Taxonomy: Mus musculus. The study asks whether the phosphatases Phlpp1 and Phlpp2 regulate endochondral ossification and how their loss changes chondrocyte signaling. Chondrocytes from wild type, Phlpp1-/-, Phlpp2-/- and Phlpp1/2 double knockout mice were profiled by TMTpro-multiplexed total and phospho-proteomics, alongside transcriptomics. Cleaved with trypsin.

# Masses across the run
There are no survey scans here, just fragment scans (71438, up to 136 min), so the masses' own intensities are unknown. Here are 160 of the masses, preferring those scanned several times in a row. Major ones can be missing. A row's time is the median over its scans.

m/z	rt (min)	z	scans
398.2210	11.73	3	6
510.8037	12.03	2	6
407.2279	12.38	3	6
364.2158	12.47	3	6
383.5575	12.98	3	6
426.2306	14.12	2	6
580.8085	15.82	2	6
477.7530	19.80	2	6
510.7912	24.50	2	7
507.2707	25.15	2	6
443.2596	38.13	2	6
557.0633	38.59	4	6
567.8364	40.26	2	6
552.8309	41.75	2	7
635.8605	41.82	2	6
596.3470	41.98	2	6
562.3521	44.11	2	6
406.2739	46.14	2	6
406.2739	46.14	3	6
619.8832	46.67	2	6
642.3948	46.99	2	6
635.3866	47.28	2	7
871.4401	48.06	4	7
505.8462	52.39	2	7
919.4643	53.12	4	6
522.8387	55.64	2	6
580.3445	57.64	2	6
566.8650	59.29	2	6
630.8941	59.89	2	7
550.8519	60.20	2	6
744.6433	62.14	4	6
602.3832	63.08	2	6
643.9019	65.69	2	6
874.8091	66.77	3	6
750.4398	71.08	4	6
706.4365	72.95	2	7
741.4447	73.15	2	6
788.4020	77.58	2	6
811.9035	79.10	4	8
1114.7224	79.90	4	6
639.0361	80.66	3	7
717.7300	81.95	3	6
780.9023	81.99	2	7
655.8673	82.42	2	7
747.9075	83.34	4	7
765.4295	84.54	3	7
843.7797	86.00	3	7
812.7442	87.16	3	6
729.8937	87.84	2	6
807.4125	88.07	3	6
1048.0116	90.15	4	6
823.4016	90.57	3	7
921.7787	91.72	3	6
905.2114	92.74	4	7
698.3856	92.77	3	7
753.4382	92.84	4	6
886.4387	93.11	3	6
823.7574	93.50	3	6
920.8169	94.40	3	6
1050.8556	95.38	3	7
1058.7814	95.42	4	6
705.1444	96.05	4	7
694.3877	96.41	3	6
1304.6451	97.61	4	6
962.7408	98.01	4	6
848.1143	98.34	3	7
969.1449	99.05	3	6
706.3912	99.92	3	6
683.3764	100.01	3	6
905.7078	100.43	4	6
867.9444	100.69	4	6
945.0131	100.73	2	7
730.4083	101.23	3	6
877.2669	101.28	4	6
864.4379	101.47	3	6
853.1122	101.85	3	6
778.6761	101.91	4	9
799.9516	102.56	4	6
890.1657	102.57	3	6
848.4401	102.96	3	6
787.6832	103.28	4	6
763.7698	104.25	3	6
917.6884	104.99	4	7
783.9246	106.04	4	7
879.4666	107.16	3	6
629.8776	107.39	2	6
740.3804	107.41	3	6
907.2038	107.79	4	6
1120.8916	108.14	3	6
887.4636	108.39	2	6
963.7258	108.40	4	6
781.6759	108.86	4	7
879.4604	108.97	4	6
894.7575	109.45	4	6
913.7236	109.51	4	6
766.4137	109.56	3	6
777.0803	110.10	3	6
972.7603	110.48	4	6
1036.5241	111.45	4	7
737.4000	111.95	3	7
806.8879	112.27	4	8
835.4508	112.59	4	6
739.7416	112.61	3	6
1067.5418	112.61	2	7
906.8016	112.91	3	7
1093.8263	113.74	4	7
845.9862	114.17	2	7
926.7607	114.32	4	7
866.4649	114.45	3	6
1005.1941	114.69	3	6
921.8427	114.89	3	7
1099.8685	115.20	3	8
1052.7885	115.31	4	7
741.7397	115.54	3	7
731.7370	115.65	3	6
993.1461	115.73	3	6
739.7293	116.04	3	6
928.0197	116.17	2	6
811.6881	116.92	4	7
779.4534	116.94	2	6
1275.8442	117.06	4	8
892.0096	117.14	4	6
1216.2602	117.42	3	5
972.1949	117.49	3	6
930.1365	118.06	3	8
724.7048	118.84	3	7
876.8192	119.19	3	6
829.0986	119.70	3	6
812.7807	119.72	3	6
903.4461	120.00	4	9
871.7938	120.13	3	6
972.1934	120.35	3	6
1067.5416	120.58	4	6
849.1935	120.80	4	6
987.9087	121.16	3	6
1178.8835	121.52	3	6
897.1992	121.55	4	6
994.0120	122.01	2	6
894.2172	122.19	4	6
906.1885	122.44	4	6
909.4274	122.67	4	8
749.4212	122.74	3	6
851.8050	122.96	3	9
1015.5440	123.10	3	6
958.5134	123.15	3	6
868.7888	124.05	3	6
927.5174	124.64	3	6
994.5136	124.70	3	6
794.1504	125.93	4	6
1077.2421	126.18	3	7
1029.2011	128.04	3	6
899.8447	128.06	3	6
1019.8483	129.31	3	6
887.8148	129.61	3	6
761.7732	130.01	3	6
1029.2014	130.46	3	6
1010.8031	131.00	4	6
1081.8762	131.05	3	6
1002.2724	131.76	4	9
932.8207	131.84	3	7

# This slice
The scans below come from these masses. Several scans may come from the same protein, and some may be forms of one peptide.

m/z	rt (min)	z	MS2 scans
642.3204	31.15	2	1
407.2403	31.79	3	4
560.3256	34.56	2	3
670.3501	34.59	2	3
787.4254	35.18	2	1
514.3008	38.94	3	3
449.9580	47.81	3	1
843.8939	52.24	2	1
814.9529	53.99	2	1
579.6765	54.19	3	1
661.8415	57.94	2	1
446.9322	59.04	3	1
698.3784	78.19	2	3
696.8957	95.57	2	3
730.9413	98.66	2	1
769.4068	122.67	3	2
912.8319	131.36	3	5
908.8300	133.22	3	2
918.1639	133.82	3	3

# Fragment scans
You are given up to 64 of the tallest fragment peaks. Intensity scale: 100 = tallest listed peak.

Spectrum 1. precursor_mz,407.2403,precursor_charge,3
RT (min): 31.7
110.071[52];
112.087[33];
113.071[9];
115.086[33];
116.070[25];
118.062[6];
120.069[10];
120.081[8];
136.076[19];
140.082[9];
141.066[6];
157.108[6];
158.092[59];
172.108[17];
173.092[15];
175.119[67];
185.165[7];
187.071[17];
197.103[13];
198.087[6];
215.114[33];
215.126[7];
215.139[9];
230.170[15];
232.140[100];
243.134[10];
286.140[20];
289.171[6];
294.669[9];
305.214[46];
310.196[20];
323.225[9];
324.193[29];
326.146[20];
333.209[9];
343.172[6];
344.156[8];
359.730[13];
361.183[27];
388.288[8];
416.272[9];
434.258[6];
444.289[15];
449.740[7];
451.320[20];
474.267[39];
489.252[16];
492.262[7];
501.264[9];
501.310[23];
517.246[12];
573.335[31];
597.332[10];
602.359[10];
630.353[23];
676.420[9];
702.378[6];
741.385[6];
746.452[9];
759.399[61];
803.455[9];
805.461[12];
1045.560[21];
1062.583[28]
Identified fragments: 175.119 y1, 232.140 y2, 361.183 y3, 474.267 y4, 573.335 y5, 702.378 y6, 759.399 y7, 324.193 b3++, 746.452 b4, 157.108 y1-H2O, 158.092 y1-NH3, 215.114 y2-NH3, 343.172 y3-H2O, 344.156 y3-NH3, 741.385 y7-H2O, 501.310 b2-NH3, 630.353 b3-NH3, 187.071 internal GE, 215.139 internal LE-CO, 243.134 internal LE, 286.140 internal GEV, 112.087 imm. R-NH3, 305.214 intact tag
Likeliest peptide: [TMTpro]-RGEVLEGR
Estimated confidence: high, 99%

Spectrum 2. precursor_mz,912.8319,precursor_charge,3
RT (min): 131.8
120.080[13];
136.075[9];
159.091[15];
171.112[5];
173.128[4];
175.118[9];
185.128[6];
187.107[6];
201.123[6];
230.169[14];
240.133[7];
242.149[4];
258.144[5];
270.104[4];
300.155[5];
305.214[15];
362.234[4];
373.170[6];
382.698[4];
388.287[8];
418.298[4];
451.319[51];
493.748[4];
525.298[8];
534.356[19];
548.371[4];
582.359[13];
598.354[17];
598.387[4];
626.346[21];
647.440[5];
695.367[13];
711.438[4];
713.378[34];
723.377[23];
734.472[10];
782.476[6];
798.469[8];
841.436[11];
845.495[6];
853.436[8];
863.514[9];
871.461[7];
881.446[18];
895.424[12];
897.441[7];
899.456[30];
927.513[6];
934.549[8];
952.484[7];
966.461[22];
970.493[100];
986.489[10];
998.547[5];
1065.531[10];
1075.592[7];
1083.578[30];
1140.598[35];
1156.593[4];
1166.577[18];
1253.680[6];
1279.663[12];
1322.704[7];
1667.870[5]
Identified fragments: 451.319 y1, 598.354 y2, 711.438 y3, 798.469 y4, 927.513 y5, 998.547 y6, 362.234 b1, 525.298 b2, 626.346 b3, 713.378 b4, 899.456 b5, 970.493 b6, 1083.578 b7, 1140.598 b8, 1253.680 b9, 534.356 y2-CH4SO, 647.440 y3-CH4SO, 734.472 y4-CH4SO, 863.514 y5-CH4SO, 934.549 y6-CH4SO, 695.367 b4-H2O, 881.446 b5-H2O, 952.484 b6-H2O, 1322.704 b10-H2O, 871.461 a5, 171.112 internal IG, 173.128 internal LS-CO, 185.128 internal AI, 187.107 internal SV, 201.123 internal LS, 240.133 internal GLS-H2O, 242.149 internal AIG, 258.144 internal GLS, 300.155 internal ADL, 373.170 internal SVAD, 136.075 imm. Y, 159.091 imm. W, 305.214 intact tag
Likeliest peptide: [TMTpro]-GYTSWAIGLSVADLAESIM[Oxidation]K[TMTpro]
Estimated confidence: high, 99%

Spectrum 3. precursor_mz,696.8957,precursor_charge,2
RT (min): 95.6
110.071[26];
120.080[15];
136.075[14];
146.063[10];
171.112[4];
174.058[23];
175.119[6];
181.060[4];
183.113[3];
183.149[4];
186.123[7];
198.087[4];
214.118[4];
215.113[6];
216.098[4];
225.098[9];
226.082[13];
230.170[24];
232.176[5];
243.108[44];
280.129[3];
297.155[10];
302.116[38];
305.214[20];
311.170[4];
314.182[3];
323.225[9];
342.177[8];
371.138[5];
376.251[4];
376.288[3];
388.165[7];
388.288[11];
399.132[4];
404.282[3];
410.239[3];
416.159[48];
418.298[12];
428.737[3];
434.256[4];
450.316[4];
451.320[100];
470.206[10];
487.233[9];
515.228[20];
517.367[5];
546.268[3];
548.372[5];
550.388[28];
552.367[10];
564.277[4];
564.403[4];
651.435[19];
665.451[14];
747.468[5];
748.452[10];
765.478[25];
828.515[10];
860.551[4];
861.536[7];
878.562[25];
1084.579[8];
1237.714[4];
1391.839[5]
Identified fragments: 451.320 y1, 550.388 y2, 651.435 y3, 765.478 y4, 878.562 y5, 174.058 b1, 302.116 b2, 416.159 b3, 515.228 b4, 747.468 y4-H2O, 748.452 y4-NH3, 860.551 y5-H2O, 861.536 y5-NH3, 399.132 b3-NH3, 146.063 a1, 388.165 a3, 487.233 a4, 186.123 internal NV-CO, 198.087 internal NT-H2O, 214.118 internal NV, 215.113 internal QN-CO, 216.098 internal NT, 243.108 internal QN, 342.177 internal QNV, 305.214 intact tag
Likeliest peptide: [Acetyl]-MQNVINTVK[TMTpro]
Estimated confidence: high, 99%

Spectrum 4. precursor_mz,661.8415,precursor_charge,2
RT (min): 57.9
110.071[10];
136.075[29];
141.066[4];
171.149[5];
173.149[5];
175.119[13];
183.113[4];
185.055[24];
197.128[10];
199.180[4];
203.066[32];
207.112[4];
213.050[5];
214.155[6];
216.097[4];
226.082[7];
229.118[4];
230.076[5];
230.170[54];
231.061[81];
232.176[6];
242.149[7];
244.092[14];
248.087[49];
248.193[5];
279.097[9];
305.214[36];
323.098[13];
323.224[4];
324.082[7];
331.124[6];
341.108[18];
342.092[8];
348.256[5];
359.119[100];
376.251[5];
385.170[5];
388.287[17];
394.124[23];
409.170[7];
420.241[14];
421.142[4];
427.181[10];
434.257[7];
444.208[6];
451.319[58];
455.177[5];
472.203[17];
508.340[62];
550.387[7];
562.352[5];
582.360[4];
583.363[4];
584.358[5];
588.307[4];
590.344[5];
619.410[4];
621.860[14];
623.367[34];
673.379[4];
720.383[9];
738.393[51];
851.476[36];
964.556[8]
Identified fragments: 451.319 y1, 508.340 y2, 623.367 y3, 738.393 y4, 851.476 y5, 964.556 y6, 231.061 b2, 359.119 b3, 472.203 b4, 720.383 y4-H2O, 213.050 b2-H2O, 341.108 b3-H2O, 342.092 b3-NH3, 455.177 b4-NH3, 203.066 a2, 331.124 a3, 444.208 a4, 214.155 internal QL-CO, 216.097 internal DQ-CO, 229.118 internal LD, 242.149 internal QL, 244.092 internal DQ, 305.214 intact tag
Likeliest peptide: DDQLLDDGK[TMTpro]
Estimated confidence: high, 99%

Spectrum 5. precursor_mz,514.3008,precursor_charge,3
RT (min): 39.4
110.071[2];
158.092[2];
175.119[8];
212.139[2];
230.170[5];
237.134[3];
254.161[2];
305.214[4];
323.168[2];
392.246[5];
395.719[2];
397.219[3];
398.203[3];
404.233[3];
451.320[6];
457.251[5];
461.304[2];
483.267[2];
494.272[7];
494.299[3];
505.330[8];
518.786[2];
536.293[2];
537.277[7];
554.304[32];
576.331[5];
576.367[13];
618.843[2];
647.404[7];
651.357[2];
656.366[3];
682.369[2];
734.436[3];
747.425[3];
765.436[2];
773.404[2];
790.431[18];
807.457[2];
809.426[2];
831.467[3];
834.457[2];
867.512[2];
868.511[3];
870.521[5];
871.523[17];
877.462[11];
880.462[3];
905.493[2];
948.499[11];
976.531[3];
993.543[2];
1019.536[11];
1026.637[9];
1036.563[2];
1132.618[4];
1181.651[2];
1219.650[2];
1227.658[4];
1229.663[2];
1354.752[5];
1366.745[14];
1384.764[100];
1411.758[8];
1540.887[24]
Identified fragments: 175.119 y1, 457.251 y4, 554.304 y5, 807.457 y7, 404.233 y7++, 483.267 y9++, 1036.563 y10, 518.786 y10++, 392.246 b1, 505.330 b2, 576.367 b3, 647.404 b4, 734.436 b5, 494.299 b7++, 158.092 y1-NH3, 537.277 y5-NH3, 790.431 y7-NH3, 395.719 y7-NH3++, 877.462 y8-NH3, 948.499 y9-NH3, 1019.536 y10-NH3, 1132.618 y11-NH3, 1540.887 precursor, 305.214 intact tag
Likeliest peptide: [TMTpro]-SLAASPRPPQGR
Estimated confidence: high, 99%

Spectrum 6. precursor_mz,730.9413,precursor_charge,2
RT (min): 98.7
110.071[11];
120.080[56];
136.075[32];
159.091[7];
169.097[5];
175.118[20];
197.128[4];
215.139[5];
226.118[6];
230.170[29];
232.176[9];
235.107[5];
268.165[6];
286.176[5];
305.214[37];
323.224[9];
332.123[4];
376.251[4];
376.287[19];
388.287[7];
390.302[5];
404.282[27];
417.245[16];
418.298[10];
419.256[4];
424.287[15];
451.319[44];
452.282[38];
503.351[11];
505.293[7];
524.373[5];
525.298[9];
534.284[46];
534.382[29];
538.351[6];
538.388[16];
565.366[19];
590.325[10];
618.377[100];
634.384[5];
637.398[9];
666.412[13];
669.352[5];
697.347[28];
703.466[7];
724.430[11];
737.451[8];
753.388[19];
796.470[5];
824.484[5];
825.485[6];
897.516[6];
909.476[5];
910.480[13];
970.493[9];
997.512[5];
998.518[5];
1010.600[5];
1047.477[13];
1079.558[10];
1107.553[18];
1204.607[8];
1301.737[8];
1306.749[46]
Identified fragments: 451.319 y1, 637.398 y2, 724.430 y3, 452.282 b1, 565.366 b2, 666.412 b3, 737.451 b4, 824.484 b5, 424.287 a1, 268.165 internal LTA-H2O, 286.176 internal LTA, 120.080 imm. F, 159.091 imm. W, 305.214 intact tag
Likeliest peptide: [TMTpro]-FLTASWK[TMTpro]
Estimated confidence: high, 99%

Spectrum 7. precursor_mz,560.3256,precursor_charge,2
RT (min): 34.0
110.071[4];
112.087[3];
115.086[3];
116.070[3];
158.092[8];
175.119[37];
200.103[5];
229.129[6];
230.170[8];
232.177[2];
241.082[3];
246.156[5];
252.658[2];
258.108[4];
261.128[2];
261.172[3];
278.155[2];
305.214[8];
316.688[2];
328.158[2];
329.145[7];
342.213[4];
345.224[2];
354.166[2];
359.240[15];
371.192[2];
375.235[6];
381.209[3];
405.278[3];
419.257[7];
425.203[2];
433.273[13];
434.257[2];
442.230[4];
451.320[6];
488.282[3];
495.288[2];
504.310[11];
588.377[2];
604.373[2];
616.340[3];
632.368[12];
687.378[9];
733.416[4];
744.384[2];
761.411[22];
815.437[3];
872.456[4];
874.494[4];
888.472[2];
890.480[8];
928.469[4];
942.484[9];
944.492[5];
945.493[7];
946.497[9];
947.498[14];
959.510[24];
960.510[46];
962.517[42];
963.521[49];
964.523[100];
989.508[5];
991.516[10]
Identified fragments: 175.119 y1, 246.156 y2, 359.240 y3, 488.282 y4, 616.340 y5, 687.378 y6, 433.273 b1, 504.310 b2, 632.368 b3, 761.411 b4, 874.494 b5, 158.092 y1-NH3, 229.129 y2-NH3, 342.213 y3-NH3, 744.384 b4-NH3, 405.278 a1, 604.373 a3, 733.416 a4, 329.145 internal AQE, 371.192 internal QEL, 442.230 internal AQEL, 112.087 imm. R-NH3, 305.214 intact tag
Likeliest peptide: [TMTpro]-QAQELAR
Estimated confidence: fairly high, 85%
Next best: [TMTpro]-QAQEIAR (very low, 15%)

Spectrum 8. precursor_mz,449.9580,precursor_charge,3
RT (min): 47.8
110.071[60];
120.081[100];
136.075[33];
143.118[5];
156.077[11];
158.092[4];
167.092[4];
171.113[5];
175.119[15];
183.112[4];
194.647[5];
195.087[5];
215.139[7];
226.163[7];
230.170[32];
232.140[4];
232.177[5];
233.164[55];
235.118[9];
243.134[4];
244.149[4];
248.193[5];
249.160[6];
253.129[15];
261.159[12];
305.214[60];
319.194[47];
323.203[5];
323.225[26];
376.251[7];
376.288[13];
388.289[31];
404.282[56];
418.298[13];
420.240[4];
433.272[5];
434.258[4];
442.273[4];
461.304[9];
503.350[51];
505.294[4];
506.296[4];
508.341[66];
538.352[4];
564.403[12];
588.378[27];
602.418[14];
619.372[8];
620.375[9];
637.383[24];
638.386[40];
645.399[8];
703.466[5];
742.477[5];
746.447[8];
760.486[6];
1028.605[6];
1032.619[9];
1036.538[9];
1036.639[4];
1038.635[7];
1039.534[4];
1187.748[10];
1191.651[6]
Identified fragments: 226.163 y1++, 588.378 y2, 645.399 y3, 323.203 y3++, 746.447 y4, 404.282 b1, 503.350 b2, 602.418 b3, 703.466 b4, 760.486 b5, 742.477 b5-H2O, 376.288 a1, 110.071 imm. H, 305.214 intact tag
Likeliest peptide: [TMTpro]-VVVTGHK[TMTpro]
Estimated confidence: high, 99%

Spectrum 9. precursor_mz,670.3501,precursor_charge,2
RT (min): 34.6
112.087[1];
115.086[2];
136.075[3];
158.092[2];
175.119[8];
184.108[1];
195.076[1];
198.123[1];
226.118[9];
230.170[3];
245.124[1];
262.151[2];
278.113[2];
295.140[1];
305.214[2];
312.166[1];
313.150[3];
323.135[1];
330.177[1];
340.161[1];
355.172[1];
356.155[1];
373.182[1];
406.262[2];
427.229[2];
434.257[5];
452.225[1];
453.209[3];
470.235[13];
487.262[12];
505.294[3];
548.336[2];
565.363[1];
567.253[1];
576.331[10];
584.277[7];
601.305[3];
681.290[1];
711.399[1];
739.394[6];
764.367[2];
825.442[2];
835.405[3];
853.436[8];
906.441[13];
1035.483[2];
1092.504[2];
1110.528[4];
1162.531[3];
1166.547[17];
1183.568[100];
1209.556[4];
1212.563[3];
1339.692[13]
Identified fragments: 175.119 y1, 262.151 y2, 487.262 y4, 601.305 y5, 764.367 y6, 835.405 y7, 906.441 y8, 434.257 b1, 505.294 b2, 576.331 b3, 739.394 b4, 853.436 b5, 158.092 y1-NH3, 245.124 y2-NH3, 373.182 y3-NH3, 470.235 y4-NH3, 584.277 y5-NH3, 406.262 a1, 548.336 a3, 711.399 a4, 825.442 a5, 1339.692 precursor, 295.140 internal PQS-H2O, 313.150 internal PQS, 340.161 internal NPQ, 112.087 imm. R-NH3, 136.075 imm. Y, 305.214 intact tag
Likeliest peptide: [TMTpro]-EAAYNPQSR
Estimated confidence: high, 99%

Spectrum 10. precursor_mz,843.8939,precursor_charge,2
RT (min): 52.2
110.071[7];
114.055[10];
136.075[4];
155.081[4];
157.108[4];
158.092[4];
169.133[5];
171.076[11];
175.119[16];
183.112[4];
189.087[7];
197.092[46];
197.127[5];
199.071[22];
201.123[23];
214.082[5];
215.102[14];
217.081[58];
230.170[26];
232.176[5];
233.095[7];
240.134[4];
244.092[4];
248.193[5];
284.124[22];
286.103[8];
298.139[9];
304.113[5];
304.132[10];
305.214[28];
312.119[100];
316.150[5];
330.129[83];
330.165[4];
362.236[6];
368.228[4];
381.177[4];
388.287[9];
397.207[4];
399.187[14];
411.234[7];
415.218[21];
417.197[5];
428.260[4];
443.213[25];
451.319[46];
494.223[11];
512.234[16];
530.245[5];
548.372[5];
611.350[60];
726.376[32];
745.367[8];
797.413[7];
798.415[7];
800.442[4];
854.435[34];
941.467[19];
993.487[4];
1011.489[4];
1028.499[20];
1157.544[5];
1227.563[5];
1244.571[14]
Identified fragments: 451.319 y1, 611.350 y2, 726.376 y3, 797.413 y4, 854.435 y5, 941.467 y6, 1028.499 y7, 1157.544 y8, 1244.571 y9, 114.055 b1, 215.102 b2, 330.129 b3, 443.213 b4, 530.245 b5, 197.092 b2-H2O, 312.119 b3-H2O, 512.234 b5-H2O, 415.218 a4, 183.112 internal IS-H2O, 189.087 internal TD-CO, 199.071 internal TD-H2O, 201.123 internal IS, 217.081 internal TD, 244.092 internal GAD, 286.103 internal SES-H2O, 298.139 internal DIS-H2O, 304.113 internal SES, 316.150 internal DIS, 330.165 internal TDI, 417.197 internal TDIS, 305.214 intact tag
Likeliest peptide: [Acetyl]-ATDISESSGADC[Carbamidomethyl]K[TMTpro]
Estimated confidence: high, 99%

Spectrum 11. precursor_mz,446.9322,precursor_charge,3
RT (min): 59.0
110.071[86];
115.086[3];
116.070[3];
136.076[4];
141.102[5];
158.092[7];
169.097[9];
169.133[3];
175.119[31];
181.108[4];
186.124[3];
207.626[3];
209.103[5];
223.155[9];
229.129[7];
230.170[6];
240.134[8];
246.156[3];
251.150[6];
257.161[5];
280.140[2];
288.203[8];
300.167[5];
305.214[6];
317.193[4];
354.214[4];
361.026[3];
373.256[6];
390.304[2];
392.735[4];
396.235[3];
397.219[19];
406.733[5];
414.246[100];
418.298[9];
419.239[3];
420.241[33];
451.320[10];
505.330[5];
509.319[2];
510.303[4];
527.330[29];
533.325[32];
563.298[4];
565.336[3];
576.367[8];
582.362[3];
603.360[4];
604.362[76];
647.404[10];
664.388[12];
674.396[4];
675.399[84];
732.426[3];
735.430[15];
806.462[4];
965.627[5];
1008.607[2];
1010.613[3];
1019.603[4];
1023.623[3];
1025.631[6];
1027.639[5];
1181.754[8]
Identified fragments: 175.119 y1, 246.156 y2, 317.193 y3, 414.246 y4, 207.626 y4++, 527.330 y5, 664.388 y6, 735.430 y7, 806.462 y8, 420.241 b1, 533.325 b2, 604.362 b3, 675.399 b4, 406.733 b5++, 158.092 y1-NH3, 229.129 y2-NH3, 300.167 y3-NH3, 396.235 y4-H2O, 397.219 y4-NH3, 510.303 y5-NH3, 505.330 a2, 576.367 a3, 647.404 a4, 141.102 internal PA-CO, 169.097 internal PA, 181.108 internal AH-CO, 209.103 internal AH, 223.155 internal HL-CO, 240.134 internal PAA, 251.150 internal HL, 280.140 internal AAH, 419.239 internal AHLP, 110.071 imm. H, 305.214 intact tag
Likeliest peptide: [TMTpro]-DLAAHLPAAR
Estimated confidence: high, 99%

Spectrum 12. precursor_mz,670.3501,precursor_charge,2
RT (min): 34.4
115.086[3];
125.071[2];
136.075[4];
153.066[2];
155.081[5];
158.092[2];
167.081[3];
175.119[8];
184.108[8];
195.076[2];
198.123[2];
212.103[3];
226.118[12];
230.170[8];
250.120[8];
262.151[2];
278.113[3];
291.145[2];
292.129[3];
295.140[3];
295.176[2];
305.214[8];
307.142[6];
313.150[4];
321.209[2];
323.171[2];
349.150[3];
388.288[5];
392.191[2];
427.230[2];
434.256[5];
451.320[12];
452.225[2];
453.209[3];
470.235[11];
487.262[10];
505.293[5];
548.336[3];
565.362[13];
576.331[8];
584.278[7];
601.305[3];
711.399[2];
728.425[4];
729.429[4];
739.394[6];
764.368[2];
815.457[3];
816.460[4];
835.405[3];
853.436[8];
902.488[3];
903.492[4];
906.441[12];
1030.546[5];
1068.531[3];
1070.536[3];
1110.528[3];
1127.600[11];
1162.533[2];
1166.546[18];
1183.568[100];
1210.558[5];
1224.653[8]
Same precursor as scan 9 and at about the same time. The peaks in common include that scan's b5, y1, y2, y4, y5, y6, y7 and y8.
Identified fragments: 175.119 y1, 262.151 y2, 487.262 y4, 601.305 y5, 764.368 y6, 835.405 y7, 906.441 y8, 434.256 b1, 505.293 b2, 576.331 b3, 739.394 b4, 853.436 b5, 158.092 y1-NH3, 470.235 y4-NH3, 584.278 y5-NH3, 548.336 a3, 711.399 a4, 295.140 internal PQS-H2O, 313.150 internal PQS, 349.150 internal AYN, 136.075 imm. Y, 305.214 intact tag
Likeliest peptide: [TMTpro]-EAAYNPQSR
Estimated confidence: high, 99%

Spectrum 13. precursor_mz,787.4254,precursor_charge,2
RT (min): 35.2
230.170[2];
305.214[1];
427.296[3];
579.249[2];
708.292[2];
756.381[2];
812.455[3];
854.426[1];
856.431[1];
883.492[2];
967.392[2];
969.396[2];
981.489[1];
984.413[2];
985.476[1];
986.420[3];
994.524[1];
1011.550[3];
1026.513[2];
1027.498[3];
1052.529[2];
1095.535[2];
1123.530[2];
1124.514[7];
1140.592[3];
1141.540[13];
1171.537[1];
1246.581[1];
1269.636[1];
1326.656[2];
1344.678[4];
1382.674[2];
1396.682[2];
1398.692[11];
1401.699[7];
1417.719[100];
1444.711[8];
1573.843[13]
Identified fragments: none
Likeliest peptide: none found

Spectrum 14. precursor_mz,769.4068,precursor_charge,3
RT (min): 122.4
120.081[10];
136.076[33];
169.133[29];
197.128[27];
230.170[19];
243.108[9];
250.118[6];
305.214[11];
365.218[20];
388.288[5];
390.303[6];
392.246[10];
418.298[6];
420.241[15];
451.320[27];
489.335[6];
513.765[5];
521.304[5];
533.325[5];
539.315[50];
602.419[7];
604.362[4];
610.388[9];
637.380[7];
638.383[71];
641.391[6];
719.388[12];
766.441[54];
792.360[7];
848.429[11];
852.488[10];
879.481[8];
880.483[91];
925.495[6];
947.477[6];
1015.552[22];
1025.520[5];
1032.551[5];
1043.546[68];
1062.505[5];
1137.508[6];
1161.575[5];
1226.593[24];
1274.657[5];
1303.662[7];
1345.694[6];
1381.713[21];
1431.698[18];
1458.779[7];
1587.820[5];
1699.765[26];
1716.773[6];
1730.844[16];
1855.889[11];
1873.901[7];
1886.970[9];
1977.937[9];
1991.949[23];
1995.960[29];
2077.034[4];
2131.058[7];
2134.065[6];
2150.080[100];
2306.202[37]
Identified fragments: 451.320 y1, 925.495 y5, 1062.505 y6, 1161.575 y7, 1274.657 y8, 1345.694 y9, 1458.779 y10, 1587.820 y11, 1886.970 y14, 420.241 b1, 533.325 b2, 604.362 b3, 719.388 b4, 848.429 b5, 1032.551 b7, 1381.713 b10, 1855.889 b14, 392.246 a1, 2306.202 precursor, 305.214 intact tag
Likeliest peptide: [TMTpro]-DLADELALVDVMEDK[TMTpro] with a sodium ion in place of a proton (+21.982 Da) (unlocalised)
Estimated confidence: fairly high, 90%

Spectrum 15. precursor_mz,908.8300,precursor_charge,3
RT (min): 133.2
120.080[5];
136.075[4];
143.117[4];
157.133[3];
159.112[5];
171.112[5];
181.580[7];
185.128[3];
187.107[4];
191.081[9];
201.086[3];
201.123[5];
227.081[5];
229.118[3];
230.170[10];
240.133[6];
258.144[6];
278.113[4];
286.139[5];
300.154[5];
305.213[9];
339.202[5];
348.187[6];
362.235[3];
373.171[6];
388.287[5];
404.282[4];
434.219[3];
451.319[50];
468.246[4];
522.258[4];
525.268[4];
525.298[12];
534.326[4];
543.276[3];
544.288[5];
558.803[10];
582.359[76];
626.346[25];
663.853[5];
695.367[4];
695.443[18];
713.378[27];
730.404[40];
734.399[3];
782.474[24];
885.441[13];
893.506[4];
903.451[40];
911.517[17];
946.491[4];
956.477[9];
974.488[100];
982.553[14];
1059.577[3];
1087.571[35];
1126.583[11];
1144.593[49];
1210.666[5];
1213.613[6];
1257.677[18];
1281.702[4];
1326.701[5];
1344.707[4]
Compared with scan 2, the neutral mass is about 12.01 Da lighter. Recurring here: that scan's b1, b2, b3, b4 and y1.
Identified fragments: 451.319 y1, 582.359 y2, 695.443 y3, 782.474 y4, 911.517 y5, 982.553 y6, 1210.666 y8, 1281.702 y9, 734.399 y11++, 362.235 b1, 525.298 b2, 626.346 b3, 713.378 b4, 903.451 b5, 974.488 b6, 1087.571 b7, 1144.593 b8, 1257.677 b9, 1344.707 b10, 893.506 y5-H2O, 695.367 b4-H2O, 885.441 b5-H2O, 956.477 b6-H2O, 1126.583 b8-H2O, 1326.701 b10-H2O, 946.491 a6, 1059.577 a7, 143.117 internal IG-CO, 157.133 internal AI-CO, 159.112 internal SV-CO, 171.112 internal IG, 185.128 internal AI, 187.107 internal SV, 201.086 internal AE, 201.123 internal LS, 229.118 internal DL, 240.133 internal GLS-H2O, 258.144 internal GLS, 278.113 internal SW[Trp->Kynurenin], 286.139 internal VAD, 300.154 internal ADL, 373.171 internal SVAD, 136.075 imm. Y, 305.213 intact tag
Likeliest peptide: [TMTpro]-GYTSW[Trp->Kynurenin]AIGLSVADLAESIMK[TMTpro]
Estimated confidence: fairly high, 90%

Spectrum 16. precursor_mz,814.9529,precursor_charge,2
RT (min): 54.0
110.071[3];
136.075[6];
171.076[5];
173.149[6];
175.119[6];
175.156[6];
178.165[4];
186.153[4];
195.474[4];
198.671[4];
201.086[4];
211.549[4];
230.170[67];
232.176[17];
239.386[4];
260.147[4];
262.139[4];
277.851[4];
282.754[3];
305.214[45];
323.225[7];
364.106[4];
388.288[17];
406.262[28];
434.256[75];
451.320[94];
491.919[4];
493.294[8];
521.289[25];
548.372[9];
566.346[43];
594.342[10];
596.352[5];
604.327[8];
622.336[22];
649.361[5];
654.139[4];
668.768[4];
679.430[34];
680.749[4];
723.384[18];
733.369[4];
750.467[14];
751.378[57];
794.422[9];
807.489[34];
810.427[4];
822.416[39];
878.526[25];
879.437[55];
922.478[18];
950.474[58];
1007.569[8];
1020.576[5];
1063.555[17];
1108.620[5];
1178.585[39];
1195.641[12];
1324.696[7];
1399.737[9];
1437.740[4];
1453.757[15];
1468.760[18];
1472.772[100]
Identified fragments: 451.320 y1, 566.346 y2, 679.430 y3, 750.467 y4, 807.489 y5, 878.526 y6, 1007.569 y7, 1108.620 y8, 1195.641 y9, 434.256 b1, 521.289 b2, 622.336 b3, 751.378 b4, 822.416 b5, 879.437 b6, 950.474 b7, 1063.555 b8, 1178.585 b9, 604.327 b3-H2O, 733.369 b4-H2O, 406.262 a1, 493.294 a2, 594.342 a3, 723.384 a4, 794.422 a5, 922.478 a7, 201.086 internal EA, 305.214 intact tag
Likeliest peptide: [TMTpro]-ESTEAGALDK[TMTpro]
Estimated confidence: high, 99%

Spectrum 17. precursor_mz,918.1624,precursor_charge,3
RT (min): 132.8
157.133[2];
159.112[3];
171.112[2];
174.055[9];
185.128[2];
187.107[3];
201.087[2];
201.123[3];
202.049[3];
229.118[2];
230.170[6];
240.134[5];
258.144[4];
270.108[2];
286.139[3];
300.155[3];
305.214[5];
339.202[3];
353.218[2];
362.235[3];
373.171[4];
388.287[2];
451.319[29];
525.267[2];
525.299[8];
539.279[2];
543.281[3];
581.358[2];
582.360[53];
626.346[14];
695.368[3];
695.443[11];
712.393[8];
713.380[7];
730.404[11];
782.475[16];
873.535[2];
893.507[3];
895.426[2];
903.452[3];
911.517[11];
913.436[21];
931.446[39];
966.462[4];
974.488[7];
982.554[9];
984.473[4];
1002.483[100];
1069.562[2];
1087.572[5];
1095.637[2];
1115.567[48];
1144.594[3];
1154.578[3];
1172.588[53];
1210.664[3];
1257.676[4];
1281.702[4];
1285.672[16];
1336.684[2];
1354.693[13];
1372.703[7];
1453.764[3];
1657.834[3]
Compared with scan 2, the neutral mass is about 15.99 Da heavier. Recurring here: scan 2's b1, b2, b3, b4 and y1.
Identified fragments: 451.319 y1, 582.360 y2, 695.443 y3, 782.475 y4, 911.517 y5, 982.554 y6, 1095.637 y7, 1210.664 y8, 1281.702 y9, 362.235 b1, 525.299 b2, 626.346 b3, 713.380 b4, 931.446 b5, 1002.483 b6, 1115.567 b7, 1172.588 b8, 1285.672 b9, 1372.703 b10, 1657.834 b13, 893.507 y5-H2O, 695.368 b4-H2O, 913.436 b5-H2O, 984.473 b6-H2O, 1154.578 b8-H2O, 1354.693 b10-H2O, 1453.764 b11-H2O, 903.452 a5, 974.488 a6, 1087.572 a7, 1144.594 a8, 1257.676 a9, 157.133 internal AI-CO, 159.112 internal SV-CO, 171.112 internal IG, 185.128 internal AI, 187.107 internal SV, 201.087 internal AE, 201.123 internal LS, 229.118 internal DL, 240.134 internal GLS-H2O, 258.144 internal GLS, 286.139 internal VAD, 300.155 internal ADL, 373.171 internal SVAD, 305.214 intact tag
Likeliest peptide: [TMTpro]-GYTSW[Dioxidation]AIGLSVADLAESIMK[TMTpro]
Estimated confidence: fairly high, 90%

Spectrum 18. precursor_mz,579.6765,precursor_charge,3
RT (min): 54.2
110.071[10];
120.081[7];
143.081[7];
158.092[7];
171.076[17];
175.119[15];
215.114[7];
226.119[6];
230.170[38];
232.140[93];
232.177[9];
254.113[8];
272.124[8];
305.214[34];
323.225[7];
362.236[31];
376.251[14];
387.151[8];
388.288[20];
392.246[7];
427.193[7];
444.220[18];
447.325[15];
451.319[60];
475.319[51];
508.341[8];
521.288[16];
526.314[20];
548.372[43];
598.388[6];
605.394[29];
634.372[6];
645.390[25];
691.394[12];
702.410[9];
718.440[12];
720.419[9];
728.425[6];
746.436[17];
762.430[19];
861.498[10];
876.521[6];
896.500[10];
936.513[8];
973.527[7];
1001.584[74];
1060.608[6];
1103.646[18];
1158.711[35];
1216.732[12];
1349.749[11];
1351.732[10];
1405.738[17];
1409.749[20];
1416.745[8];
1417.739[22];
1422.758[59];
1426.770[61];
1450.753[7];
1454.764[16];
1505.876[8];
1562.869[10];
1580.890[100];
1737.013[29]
Identified fragments: 175.119 y1, 232.140 y2, 444.220 y4, 876.521 y5, 1103.646 y8, 1216.732 y9, 392.246 b1, 521.288 b2, 634.372 b3, 691.394 b4, 762.430 b5, 861.498 b6, 1505.876 b9, 158.092 y1-NH3, 215.114 y2-NH3, 427.193 y4-NH3, 1737.013 precursor, 645.390 internal K[TMTpro]PD, 702.410 internal K[TMTpro]PDG, 305.214 intact tag
Likeliest peptide: [TMTpro]-SELGAVK[TMTpro]PDGR
Estimated confidence: high, 99%

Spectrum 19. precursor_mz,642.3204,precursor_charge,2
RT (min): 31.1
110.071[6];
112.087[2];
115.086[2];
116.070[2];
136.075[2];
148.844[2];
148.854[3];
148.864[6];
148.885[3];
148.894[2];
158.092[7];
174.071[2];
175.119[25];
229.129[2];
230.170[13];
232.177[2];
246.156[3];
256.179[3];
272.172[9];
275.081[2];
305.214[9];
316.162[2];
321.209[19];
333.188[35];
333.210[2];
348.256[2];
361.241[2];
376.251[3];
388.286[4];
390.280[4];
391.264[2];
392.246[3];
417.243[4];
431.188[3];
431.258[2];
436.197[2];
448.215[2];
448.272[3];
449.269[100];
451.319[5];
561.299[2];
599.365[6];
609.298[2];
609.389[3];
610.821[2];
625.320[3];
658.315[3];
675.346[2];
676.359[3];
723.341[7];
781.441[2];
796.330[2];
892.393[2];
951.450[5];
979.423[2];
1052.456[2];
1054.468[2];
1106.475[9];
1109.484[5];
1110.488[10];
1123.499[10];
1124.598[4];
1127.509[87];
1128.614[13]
Identified fragments: 175.119 y1, 246.156 y2, 333.188 y3, 448.215 y4, 561.299 y5, 675.346 y6, 892.393 y8, 392.246 b1, 449.269 b2, 609.298 b3, 723.341 b4, 951.450 b6, 158.092 y1-NH3, 229.129 y2-NH3, 316.162 y3-NH3, 431.188 y4-NH3, 658.315 y6-NH3, 431.258 b2-H2O, 275.081 internal C[Carbamidomethyl]N, 112.087 imm. R-NH3, 305.214 intact tag
Likeliest peptide: [TMTpro]-SGC[Carbamidomethyl]NLDSAR
Estimated confidence: high, 99%

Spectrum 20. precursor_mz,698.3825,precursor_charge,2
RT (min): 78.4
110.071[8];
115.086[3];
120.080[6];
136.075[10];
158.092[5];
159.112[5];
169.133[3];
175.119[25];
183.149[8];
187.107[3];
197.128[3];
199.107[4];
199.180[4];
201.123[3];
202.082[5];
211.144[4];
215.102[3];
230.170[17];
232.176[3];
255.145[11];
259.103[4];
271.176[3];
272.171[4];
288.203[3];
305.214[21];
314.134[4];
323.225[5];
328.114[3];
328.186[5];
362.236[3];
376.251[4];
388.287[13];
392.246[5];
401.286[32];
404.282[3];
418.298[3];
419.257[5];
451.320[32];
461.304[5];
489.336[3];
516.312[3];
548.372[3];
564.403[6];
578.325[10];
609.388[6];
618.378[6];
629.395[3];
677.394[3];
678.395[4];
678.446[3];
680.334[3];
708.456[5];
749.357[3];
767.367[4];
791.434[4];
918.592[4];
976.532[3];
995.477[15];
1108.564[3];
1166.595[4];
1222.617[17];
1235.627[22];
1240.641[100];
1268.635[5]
Identified fragments: 175.119 y1, 288.203 y2, 401.286 y3, 516.312 y4, 629.395 y5, 362.236 b1, 680.334 b4, 767.367 b5, 995.477 b7, 1108.564 b8, 158.092 y1-NH3, 271.176 y2-NH3, 749.357 b5-H2O, 305.214 intact tag
Likeliest peptide: [TMTpro]-GC[Carbamidomethyl]GTSLDLLR
Estimated confidence: high, 98%

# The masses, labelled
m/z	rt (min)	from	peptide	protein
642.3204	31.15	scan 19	[TMTpro]-SGC[Carbamidomethyl]NLDSAR	Ldha (or a close relative)
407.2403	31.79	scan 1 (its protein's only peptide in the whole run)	[TMTpro]-RGEVLEGR	Ogfod3 (rests on one peptide)
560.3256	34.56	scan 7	[TMTpro]-QAQELAR	Kras (or a close relative)
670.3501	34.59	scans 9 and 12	[TMTpro]-EAAYNPQSR	Cul7
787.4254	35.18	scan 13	not assigned	-
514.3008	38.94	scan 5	[TMTpro]-SLAASPRPPQGR	Dpm1
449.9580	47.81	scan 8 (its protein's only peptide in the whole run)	[TMTpro]-VVVTGHK[TMTpro]	Tcaf1 (rests on one peptide)
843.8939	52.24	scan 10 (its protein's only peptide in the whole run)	[Acetyl]-ATDISESSGADC[Carbamidomethyl]K[TMTpro]	Denr (rests on one peptide)
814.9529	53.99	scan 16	[TMTpro]-ESTEAGALDK[TMTpro]	Cul7
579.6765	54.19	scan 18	[TMTpro]-SELGAVK[TMTpro]PDGR	Xylt1
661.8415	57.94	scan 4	DDQLLDDGK[TMTpro]	Elob
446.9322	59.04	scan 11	[TMTpro]-DLAAHLPAAR	Xylt1
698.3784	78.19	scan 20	[TMTpro]-GC[Carbamidomethyl]GTSLDLLR	Mrpl15
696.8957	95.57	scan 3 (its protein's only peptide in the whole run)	[Acetyl]-MQNVINTVK[TMTpro]	Atg3 (rests on one peptide)
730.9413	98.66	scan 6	[TMTpro]-FLTASWK[TMTpro]	Cul7
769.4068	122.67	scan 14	[TMTpro]-DLADELALVDVMEDK[TMTpro] plus a sodium ion in place of a proton (+21.982 Da), site not determined	Ldha
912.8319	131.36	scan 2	[TMTpro]-GYTSWAIGLSVADLAESIM[Oxidation]K[TMTpro]	Ldha
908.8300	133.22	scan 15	[TMTpro]-GYTSW[Trp->Kynurenin]AIGLSVADLAESIMK[TMTpro]	Ldha
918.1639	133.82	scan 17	[TMTpro]-GYTSW[Dioxidation]AIGLSVADLAESIMK[TMTpro]	Ldha

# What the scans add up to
- Scans 2, 14, 15, 17 and 19: 3 peptides of L-lactate dehydrogenase A chain (Ldha, P06151). These scans cover residues 43-57, 161-169 and 246-265 of its 332 residues. 1 of the peptides could also come from a close relative.
- Scans 6, 9, 12 and 16: 3 peptides of Cullin-7 (Cul7, Q8VE73). These scans cover residues 93-102, 1056-1064 and 1137-1143 of its 1689 residues.
- Scans 11 and 18: 2 peptides of Xylosyltransferase 1 (Xylt1, Q811B1). These scans cover residues 69-78 and 941-951 of its 953 residues.